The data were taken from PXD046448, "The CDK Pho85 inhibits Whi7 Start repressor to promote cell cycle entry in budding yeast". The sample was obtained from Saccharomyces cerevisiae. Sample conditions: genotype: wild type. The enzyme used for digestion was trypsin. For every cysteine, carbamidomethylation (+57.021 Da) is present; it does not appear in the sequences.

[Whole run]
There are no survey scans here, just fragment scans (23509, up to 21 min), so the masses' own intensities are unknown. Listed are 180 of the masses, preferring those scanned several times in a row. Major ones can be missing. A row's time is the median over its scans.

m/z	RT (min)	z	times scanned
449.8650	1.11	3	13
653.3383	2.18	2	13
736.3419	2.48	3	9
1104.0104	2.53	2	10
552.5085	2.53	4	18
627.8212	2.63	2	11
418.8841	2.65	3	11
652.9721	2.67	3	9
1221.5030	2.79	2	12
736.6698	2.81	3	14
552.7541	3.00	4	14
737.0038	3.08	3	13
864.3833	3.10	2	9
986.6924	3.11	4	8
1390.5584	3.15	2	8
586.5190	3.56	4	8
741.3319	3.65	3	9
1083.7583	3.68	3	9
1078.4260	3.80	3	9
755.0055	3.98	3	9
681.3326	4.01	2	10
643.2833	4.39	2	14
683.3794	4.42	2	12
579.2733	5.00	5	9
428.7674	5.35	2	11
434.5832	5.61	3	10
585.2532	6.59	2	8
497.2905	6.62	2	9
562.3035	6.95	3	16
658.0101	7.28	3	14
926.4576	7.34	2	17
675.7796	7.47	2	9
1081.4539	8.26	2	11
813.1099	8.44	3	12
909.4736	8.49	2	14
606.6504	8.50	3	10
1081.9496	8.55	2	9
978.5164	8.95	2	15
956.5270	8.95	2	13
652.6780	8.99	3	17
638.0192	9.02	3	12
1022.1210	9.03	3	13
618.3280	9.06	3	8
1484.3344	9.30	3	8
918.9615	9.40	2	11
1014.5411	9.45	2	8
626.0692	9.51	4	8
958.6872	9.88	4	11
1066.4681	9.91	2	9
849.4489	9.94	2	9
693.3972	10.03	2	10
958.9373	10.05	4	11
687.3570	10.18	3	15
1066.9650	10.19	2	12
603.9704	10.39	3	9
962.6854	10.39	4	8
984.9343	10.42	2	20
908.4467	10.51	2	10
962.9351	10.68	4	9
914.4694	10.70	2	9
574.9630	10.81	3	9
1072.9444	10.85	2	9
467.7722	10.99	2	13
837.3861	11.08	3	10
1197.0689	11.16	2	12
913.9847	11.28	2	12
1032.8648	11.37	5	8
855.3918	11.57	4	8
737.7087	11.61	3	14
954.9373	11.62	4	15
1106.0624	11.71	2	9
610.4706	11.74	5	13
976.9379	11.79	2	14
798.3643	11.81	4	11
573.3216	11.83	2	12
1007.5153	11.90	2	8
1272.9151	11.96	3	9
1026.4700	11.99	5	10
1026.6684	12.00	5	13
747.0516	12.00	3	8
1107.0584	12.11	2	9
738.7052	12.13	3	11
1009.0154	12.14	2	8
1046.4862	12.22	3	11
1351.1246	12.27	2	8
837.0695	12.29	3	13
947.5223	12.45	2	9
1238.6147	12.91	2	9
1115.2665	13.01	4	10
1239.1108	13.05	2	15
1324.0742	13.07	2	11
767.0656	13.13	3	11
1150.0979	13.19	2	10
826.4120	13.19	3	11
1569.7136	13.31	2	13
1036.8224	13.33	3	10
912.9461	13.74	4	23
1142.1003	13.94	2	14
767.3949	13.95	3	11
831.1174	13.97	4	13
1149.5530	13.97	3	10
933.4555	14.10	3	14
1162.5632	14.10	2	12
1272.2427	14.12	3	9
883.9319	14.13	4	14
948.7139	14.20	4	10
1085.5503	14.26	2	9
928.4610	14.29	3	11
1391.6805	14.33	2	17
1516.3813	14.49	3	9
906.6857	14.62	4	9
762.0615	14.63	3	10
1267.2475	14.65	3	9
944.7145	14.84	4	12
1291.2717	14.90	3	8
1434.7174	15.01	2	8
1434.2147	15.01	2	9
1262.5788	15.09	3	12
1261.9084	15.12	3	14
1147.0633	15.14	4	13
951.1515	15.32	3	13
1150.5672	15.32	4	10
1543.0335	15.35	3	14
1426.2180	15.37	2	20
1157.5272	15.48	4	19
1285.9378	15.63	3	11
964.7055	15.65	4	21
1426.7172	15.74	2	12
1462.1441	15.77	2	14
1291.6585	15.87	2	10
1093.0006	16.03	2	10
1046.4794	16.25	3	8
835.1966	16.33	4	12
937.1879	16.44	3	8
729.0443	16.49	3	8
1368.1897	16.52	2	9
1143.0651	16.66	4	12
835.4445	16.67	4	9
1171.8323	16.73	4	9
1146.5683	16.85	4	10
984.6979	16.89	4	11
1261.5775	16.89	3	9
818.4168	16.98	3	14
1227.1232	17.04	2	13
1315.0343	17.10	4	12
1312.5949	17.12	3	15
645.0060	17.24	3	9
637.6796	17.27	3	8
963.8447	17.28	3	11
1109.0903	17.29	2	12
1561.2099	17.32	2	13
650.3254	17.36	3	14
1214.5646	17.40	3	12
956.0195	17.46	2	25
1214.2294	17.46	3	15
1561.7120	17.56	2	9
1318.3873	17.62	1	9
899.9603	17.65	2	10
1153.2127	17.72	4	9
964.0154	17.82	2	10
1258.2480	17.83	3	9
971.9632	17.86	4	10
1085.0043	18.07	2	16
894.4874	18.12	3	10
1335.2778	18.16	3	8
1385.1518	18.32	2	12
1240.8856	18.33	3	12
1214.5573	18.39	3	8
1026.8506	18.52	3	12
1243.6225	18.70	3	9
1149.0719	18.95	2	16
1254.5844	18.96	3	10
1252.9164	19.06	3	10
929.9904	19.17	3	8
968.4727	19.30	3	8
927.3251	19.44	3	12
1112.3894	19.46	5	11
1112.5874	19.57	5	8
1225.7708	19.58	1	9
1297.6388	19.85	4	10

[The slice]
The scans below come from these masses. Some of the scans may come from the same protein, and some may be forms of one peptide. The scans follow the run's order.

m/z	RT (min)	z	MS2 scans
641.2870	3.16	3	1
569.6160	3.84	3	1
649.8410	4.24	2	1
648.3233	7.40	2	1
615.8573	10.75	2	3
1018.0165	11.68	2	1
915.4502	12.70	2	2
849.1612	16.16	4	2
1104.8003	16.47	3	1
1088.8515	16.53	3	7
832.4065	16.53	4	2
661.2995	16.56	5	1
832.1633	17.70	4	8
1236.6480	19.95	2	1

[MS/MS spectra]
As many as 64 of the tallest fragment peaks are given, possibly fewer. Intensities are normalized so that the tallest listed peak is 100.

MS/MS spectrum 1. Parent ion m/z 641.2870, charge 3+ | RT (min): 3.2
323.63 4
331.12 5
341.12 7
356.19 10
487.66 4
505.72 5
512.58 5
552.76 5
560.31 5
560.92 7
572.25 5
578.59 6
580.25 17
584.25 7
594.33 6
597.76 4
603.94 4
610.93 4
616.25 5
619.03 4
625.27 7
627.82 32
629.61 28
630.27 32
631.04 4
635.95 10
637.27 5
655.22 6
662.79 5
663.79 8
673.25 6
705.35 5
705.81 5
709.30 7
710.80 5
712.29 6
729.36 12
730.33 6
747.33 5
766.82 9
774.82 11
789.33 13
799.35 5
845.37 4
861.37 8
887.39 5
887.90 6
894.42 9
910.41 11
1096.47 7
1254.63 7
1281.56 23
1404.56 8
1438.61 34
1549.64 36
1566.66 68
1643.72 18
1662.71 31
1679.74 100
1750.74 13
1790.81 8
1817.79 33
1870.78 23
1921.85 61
Peak identities: {"580.25": "y4", "709.30": "y5 +E", "894.42": "y7 +GK", "1096.47": "y9 +SN(deam)", "662.79": "y11 2+ +NN", "1438.61": "y12 +N", "1566.66": "y13 +Q", "1679.74": "y14 +L", "356.19": "b3 +NQL", "710.80": "y12-H2O 2+", "1549.64": "y13-NH3", "774.82": "y13-H2O 2+", "1662.71": "y14-NH3", "1790.81": "y15-NH3", "799.35": "b14-H2O 2+", "1921.85": "precursor"}
Possible sequences:
  NQLQNNNSN(deam)GKEWSCK, probability 95%

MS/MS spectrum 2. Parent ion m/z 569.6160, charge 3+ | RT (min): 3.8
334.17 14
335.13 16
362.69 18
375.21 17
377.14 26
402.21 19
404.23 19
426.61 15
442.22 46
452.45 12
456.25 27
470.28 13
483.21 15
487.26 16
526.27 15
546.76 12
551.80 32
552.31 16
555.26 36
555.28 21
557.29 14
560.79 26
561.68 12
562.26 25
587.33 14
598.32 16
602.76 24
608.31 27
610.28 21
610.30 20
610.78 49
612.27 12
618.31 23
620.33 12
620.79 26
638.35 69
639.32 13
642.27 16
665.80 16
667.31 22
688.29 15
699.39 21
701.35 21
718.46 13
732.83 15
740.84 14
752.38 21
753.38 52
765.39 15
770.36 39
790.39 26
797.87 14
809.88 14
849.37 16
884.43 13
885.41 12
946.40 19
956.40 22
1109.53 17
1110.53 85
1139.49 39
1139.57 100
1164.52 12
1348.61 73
Peak identities: {"404.23": "y3 +QTR", "638.35": "y5 +PH", "752.38": "y6 +N", "442.22": "y7 2+ +M", "1109.53": "y9 +PE", "555.26": "y9 2+", "740.84": "y12 2+ +DQQ", "598.32": "b5", "620.33": "y5-H2O", "546.76": "y9-NH3 2+", "610.28": "y10-H2O 2+", "610.78": "y10-NH3 2+", "1348.61": "y11-NH3"}
Possible sequences:
  LIDQQPEMNPHQTR, probability 90%

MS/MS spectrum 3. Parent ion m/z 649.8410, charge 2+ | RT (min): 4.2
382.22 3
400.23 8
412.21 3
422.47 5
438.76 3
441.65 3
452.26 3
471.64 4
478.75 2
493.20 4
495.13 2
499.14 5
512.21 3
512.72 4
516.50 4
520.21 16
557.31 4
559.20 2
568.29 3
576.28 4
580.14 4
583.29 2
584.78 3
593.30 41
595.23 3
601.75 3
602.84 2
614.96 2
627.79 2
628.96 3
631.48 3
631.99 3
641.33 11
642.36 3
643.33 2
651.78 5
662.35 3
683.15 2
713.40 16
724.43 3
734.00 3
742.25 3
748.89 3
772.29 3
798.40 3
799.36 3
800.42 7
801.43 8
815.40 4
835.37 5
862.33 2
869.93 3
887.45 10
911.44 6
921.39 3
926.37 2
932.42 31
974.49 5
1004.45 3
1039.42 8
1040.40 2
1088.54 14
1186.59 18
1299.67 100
Peak identities: {"400.23": "y3 +PQR", "642.36": "y5 +EI", "713.40": "y6 +A", "800.42": "y7 +S", "887.45": "y8 +S", "974.49": "y9 +S", "1088.54": "y10 +N", "593.30": "y11 2+ +P", "412.21": "b4", "382.22": "y3-H2O", "478.75": "y9-H2O 2+", "584.78": "y11-NH3 2+", "641.33": "precursor-NH3 2+"}
Possible sequences:
  IPNSSSAEIPQR, probability 99%

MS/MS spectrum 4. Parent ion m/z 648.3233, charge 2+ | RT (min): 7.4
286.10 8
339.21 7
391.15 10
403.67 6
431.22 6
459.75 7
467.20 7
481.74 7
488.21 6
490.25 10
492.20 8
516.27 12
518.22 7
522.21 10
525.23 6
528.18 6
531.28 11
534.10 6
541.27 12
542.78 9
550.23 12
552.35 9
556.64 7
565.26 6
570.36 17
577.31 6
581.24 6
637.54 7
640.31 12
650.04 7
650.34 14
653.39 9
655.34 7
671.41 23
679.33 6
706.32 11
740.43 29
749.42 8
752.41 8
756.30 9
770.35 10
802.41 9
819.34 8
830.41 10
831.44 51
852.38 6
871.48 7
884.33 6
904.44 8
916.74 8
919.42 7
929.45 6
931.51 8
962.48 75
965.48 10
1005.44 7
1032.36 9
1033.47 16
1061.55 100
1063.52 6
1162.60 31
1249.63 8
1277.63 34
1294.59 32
Peak identities: {"570.36": "b5", "671.41": "b6 +T", "831.44": "b7 +C", "962.48": "b8 +M", "481.74": "b8 2+", "1061.55": "b9 +V", "531.28": "b9 2+", "1162.60": "b10 +T", "339.21": "b3-NH3", "552.35": "b5-H2O", "653.39": "b6-H2O", "391.15": "internal CMV"}
Possible sequences:
  KQVTLTCMVTD, probability 99%

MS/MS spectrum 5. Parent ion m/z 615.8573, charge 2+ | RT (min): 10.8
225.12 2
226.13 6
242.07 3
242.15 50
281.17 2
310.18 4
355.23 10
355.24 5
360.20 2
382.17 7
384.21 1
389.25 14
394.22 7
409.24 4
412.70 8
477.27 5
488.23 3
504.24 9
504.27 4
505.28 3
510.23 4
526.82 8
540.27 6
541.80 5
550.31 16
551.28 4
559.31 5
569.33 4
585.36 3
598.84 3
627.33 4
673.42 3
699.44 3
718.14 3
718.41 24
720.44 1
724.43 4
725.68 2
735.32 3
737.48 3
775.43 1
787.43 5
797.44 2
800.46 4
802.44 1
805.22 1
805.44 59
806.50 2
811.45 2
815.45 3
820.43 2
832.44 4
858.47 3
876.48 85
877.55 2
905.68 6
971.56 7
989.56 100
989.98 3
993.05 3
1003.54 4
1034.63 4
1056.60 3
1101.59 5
Peak identities: {"389.25": "y3 +LTR", "504.27": "y4 +D", "718.41": "y6 +TI", "805.44": "y7 +S", "876.48": "y8 +A", "989.56": "y9 +L", "559.31": "y10 2+ +Q", "242.15": "b2 +LQ", "355.24": "b3 +L", "1056.60": "b10", "787.43": "y7-H2O", "394.22": "y7-H2O 2+", "858.47": "y8-H2O", "971.56": "y9-H2O", "550.31": "y10-H2O 2+", "225.12": "b2-NH3", "409.24": "b4-NH3"}
Possible sequences:
  LQLASTIDLTR, probability 99%

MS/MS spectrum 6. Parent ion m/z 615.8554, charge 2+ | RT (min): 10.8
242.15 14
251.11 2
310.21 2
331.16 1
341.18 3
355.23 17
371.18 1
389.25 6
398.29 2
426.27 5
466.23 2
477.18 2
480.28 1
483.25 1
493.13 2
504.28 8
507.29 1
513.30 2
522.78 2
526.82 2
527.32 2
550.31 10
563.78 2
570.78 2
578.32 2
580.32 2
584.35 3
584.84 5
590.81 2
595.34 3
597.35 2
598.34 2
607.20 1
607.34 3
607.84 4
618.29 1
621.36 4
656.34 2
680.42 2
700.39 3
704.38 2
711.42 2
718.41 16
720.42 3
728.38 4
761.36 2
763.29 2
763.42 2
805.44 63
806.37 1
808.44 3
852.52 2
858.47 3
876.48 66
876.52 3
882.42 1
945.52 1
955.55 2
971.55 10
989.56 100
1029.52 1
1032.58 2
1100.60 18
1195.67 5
Same precursor as scan 5 and at about the same time. Recurring here: scan 5's b2, b3, y3, y4, y6, y7, y8 and y9.
Peak identities: {"389.25": "y3 +LTR", "504.28": "y4 +D", "718.41": "y6 +TI", "805.44": "y7 +S", "876.48": "y8 +A", "989.56": "y9 +L", "242.15": "b2 +LQ", "355.23": "b3 +L", "426.27": "b4 +A", "513.30": "b5 +S", "955.55": "b9", "858.47": "y8-H2O", "971.55": "y9-H2O", "1100.60": "y10-NH3", "550.31": "y10-H2O 2+", "607.34": "precursor-NH3 2+", "607.84": "precursor-NH3 2+ 13C"}
Possible sequences:
  LQLASTIDLTR, probability 99%

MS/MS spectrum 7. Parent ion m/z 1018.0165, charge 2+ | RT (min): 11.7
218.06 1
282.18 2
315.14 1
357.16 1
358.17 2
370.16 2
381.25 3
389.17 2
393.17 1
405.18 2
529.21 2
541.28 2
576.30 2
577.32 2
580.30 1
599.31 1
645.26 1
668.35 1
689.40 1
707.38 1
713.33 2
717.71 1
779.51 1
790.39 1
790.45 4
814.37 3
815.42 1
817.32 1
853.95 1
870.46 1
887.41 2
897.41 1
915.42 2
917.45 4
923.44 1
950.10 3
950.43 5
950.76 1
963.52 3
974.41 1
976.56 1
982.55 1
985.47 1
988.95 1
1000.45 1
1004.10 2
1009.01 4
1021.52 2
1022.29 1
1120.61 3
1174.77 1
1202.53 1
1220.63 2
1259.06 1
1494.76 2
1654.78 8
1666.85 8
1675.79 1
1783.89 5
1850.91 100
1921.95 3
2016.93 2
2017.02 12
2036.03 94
Peak identities: {"689.40": "y6", "790.45": "y7 +T", "976.56": "y9 +SV", "1120.61": "y11 +GS", "1494.76": "y15", "1654.78": "y16 +C", "1850.91": "y18 +PV", "1921.95": "y19 +A", "282.18": "b3 +LAP", "381.25": "b4 +V", "541.28": "b5 +C", "713.33": "b7 +GD", "814.37": "b8 +T", "915.42": "b9 +T", "917.45": "y18-NH3 2+", "897.41": "b9-H2O", "1009.01": "precursor-H2O 2+", "218.06": "internal CG", "357.16": "internal PVC", "529.21": "internal PVCGD"}
Possible sequences:
  LAPVCGDTTGSSVTLGCLVK, probability 99%

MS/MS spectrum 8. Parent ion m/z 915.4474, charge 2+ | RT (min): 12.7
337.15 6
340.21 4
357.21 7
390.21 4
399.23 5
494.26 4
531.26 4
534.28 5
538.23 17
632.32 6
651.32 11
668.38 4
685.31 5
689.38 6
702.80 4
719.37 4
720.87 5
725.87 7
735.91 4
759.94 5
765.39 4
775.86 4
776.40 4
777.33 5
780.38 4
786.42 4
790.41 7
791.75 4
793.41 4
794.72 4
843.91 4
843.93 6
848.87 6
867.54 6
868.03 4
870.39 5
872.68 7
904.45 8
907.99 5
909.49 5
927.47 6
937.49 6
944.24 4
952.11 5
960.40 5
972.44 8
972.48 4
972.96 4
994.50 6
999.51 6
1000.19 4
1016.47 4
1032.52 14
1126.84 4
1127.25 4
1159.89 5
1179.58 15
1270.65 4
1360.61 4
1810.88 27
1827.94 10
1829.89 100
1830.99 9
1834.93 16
Peak identities: {"390.21": "y3 +TNR", "790.41": "y7", "904.45": "y8 +N", "1032.52": "y9 +Q", "1179.58": "y10 +F", "725.87": "y13 2+ +TGI", "776.40": "y14 2+ +T", "538.23": "b5", "651.32": "b6 +I", "780.38": "b7-H2O", "1829.89": "precursor"}
Possible sequences:
  FMTTGIFQNTGELTNR, probability 99%

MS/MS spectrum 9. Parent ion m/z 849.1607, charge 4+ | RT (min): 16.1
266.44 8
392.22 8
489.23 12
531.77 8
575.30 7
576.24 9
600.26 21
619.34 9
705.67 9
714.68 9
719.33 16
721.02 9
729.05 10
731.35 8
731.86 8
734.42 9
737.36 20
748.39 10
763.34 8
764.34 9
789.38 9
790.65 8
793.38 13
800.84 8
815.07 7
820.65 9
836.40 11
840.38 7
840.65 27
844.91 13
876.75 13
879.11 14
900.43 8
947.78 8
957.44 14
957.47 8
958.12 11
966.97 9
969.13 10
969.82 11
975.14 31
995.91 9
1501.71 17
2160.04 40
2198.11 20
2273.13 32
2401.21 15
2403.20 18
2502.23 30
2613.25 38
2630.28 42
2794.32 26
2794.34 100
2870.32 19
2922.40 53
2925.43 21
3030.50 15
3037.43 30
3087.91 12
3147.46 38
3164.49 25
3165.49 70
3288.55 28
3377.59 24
Peak identities: -
Possible sequences: no peptide assigned

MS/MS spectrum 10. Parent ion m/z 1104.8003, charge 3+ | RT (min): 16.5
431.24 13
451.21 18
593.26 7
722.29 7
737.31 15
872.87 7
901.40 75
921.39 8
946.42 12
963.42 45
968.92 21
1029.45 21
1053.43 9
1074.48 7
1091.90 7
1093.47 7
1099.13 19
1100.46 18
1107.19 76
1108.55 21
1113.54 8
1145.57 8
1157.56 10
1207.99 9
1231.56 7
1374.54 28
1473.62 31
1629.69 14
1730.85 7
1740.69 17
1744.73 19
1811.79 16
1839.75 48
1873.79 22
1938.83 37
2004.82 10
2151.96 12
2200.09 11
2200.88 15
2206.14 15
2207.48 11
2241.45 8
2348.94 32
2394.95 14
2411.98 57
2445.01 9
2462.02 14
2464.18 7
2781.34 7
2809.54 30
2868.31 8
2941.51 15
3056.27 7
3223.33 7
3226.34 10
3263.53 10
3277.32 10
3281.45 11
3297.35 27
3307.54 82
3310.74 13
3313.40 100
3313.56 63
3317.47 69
Peak identities: {"431.24": "y4", "901.40": "y8", "451.21": "y8 2+", "1374.54": "y12", "1473.62": "y13 +V", "737.31": "y13 2+", "1629.69": "y15 +GV", "1744.73": "y16 +D", "872.87": "y16 2+", "1873.79": "y17 +E", "2004.82": "y18 +M", "1053.43": "y19 2+ +T", "2348.94": "y21 +EN", "2462.02": "y22 +I", "593.26": "b5", "722.29": "b6 +E", "1093.47": "b9 +EIE", "1740.69": "b15", "1839.75": "b16 +V", "1938.83": "b17 +V", "2411.98": "b21", "3223.33": "b28", "2445.01": "y22-NH3", "946.42": "b8-H2O", "2394.95": "b21-NH3", "1099.13": "precursor-NH3 3+"}
Possible sequences:
  TTNFEEEIENTMEDGVVDDNEPDEEANRA, probability 99%

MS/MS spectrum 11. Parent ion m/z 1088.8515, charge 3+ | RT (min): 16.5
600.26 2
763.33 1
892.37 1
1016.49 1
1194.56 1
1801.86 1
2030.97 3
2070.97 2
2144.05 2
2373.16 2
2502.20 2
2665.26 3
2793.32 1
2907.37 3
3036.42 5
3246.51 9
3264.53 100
Peak identities: {"1194.56": "y12", "1801.86": "y17", "2030.97": "y19 +TQ", "2144.05": "y20 +I", "2373.16": "y22 +TQ", "2502.20": "y23 +E", "2665.26": "y24 +Y", "2793.32": "y25 +Q", "2907.37": "y26 +N", "3036.42": "y27 +E", "600.26": "b5", "763.33": "b6 +Y", "892.37": "b7 +E", "2070.97": "b17", "3264.53": "precursor"}
Possible sequences:
  DIENQYETQITQIEHEVSSSGQEVQSSAK, probability 90%

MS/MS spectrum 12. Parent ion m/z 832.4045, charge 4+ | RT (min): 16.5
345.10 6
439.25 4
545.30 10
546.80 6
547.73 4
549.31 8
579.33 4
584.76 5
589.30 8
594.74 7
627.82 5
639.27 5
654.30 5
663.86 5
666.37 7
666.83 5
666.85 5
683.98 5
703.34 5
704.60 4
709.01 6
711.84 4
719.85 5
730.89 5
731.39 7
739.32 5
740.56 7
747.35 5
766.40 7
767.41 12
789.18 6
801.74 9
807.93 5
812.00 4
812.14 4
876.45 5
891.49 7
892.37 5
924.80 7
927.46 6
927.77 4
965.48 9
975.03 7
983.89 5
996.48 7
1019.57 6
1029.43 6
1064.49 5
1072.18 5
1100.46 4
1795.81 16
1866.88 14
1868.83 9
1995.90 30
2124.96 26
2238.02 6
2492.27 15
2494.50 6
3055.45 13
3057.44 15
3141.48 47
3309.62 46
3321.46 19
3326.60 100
Peak identities: -
Possible sequences: no confident match

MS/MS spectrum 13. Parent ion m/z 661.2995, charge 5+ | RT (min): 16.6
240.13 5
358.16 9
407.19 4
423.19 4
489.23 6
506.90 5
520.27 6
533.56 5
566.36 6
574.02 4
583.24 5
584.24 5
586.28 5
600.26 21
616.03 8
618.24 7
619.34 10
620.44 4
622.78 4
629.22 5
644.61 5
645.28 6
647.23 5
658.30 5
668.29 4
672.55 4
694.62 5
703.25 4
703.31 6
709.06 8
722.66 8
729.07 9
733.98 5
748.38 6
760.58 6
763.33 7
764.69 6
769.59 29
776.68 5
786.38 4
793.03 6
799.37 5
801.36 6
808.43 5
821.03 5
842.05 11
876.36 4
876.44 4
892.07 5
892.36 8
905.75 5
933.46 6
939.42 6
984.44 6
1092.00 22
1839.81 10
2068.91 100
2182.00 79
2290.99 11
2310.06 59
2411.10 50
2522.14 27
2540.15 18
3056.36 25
Compared with scan 11, this peptide measures about 37.93 Da heavier. The peaks in common include scan 11's b5, b6 and b7. Shifted by that mass: scan 11's y17 to 1839.81, y19 to 2068.91, y20 to 2182.00, y22 to 2411.10, y23 to 2540.15.
Peak identities: {"520.27": "y5", "619.34": "y6 +V", "748.38": "y7 +E", "876.44": "y8 +Q", "933.46": "y9 +G", "1839.81": "y17", "984.44": "y18 2+ +Q", "2068.91": "y19 +T", "2182.00": "y20 +I", "2310.06": "y21 +Q", "2411.10": "y22 +T", "2540.15": "y23 +E", "358.16": "b3 +DIE", "600.26": "b5 +NQ", "763.33": "b6 +Y", "892.36": "b7 +E", "2522.14": "y23-H2O", "3056.36": "y27-H2O", "583.24": "b5-NH3"}
Possible sequences:
  DIENQYETQITQIEHEVSSSGQEVQSSAK with a calcium ion in place of two protons (+37.947 Da) (unlocalised), probability 90%

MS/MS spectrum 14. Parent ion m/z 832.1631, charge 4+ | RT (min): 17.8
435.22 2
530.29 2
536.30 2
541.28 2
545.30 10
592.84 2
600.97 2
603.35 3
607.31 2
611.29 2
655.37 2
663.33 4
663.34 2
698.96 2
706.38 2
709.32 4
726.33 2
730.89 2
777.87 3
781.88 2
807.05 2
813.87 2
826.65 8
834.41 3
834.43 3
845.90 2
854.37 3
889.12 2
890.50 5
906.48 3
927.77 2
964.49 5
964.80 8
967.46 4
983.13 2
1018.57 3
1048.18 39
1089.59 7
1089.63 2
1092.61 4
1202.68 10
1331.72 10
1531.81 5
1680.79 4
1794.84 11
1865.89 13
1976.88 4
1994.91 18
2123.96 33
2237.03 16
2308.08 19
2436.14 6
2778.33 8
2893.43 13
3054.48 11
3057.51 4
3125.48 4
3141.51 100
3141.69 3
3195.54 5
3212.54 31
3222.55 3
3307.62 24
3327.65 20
Peak identities: {"611.29": "y4", "854.37": "y6 +QD", "967.46": "y7 +I", "1680.79": "y13", "1794.84": "y14 +N", "1865.89": "y15 +A", "1994.91": "y16 +E", "2123.96": "y17 +E", "2237.03": "y18 +L", "2308.08": "y19 +A", "2436.14": "y20 +Q", "2778.33": "y23 +DKV", "964.49": "y24 3+ +L", "3054.48": "y25 +Y", "3141.51": "y26 +S", "3212.54": "y27 +A", "435.22": "b4", "663.34": "b6 +LD", "890.50": "b8 +KV", "1018.57": "b9 +Q", "1089.59": "b10 +A", "545.30": "b10 2+", "1202.68": "b11 +L", "1331.72": "b12 +E", "730.89": "b13 2+ +E", "1531.81": "b14 +A", "1976.88": "y16-H2O", "3195.54": "y27-NH3", "530.29": "b5-H2O", "536.30": "b10-H2O 2+", "592.84": "b11-H2O 2+"}
Possible sequences:
  LASYLDKVQALEEANNDLENKIQDWYDK, probability 99%

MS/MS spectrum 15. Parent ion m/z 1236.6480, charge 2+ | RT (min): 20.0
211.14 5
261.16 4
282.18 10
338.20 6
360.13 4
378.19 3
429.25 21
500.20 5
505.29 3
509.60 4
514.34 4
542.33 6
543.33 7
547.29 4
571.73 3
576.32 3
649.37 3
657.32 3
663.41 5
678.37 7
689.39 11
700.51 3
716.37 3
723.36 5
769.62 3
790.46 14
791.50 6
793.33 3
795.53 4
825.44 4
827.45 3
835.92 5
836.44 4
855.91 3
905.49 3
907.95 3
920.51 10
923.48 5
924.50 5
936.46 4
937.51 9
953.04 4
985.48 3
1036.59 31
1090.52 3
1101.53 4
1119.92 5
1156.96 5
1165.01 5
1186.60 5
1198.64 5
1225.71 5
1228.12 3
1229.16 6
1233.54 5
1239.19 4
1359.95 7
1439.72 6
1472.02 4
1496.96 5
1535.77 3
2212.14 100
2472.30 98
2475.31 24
Peak identities: {"723.36": "y7", "836.44": "y8 +I", "1535.77": "y14", "2212.14": "y20", "261.16": "b2 +FI", "542.33": "b5 +PLA", "689.39": "b6 +F", "790.46": "b7 +T", "937.51": "b8 +F", "1036.59": "b9 +V", "514.34": "a5", "1228.12": "precursor-NH3 2+", "282.18": "internal PLA", "429.25": "internal PLAF"}
Possible sequences:
  FIPLAFTFVCPTEIIAFSEAAK, probability 75%

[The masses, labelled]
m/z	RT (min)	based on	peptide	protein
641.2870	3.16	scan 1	NQLQNNNSN(deam)GKEWSCK	CLN1
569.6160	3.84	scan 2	LIDQQPEMNPHQTR	CLN1
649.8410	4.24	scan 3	IPNSSSAEIPQR	CLN1
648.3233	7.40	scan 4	KQVTLTCMVTD	-
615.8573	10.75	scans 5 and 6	LQLASTIDLTR	CLN1
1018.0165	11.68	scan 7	LAPVCGDTTGSSVTLGCLVK	-
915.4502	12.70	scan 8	FMTTGIFQNTGELTNR	CLN1
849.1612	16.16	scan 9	unknown	-
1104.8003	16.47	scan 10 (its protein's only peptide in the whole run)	TTNFEEEIENTMEDGVVDDNEPDEEANRA	RXT2 (rests on one peptide)
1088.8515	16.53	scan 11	DIENQYETQITQIEHEVSSSGQEVQSSAK	KRT9 of Homo sapiens (or a close relative), a contaminant
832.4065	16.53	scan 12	unknown	-
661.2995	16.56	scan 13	DIENQYETQITQIEHEVSSSGQEVQSSAK with a calcium ion in place of two protons (+37.947 Da); the site is not settled	KRT9 of Homo sapiens (or a close relative), a contaminant
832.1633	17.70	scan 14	LASYLDKVQALEEANNDLENKIQDWYDK	KRT9 of Homo sapiens (or a close relative), a contaminant
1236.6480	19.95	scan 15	FIPLAFTFVCPTEIIAFSEAAK (uncertain)	TSA1, if the peptide is right

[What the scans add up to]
- Scans 1, 2, 3, 5, 6 and 8: 5 peptides of G1/S-specific cyclin CLN1 (CLN1, P20437). These scans cover residues 59-72, 217-232, 381-391, 501-512 and 515-530 of its 546 residues.
- Scans 11, 13 and 14: 2 peptides of Keratin, type I cytoskeletal 9 (KRT9, P35527, Homo sapiens), a common contaminant. These scans cover residues 164-191 and 340-368 of its 623 residues.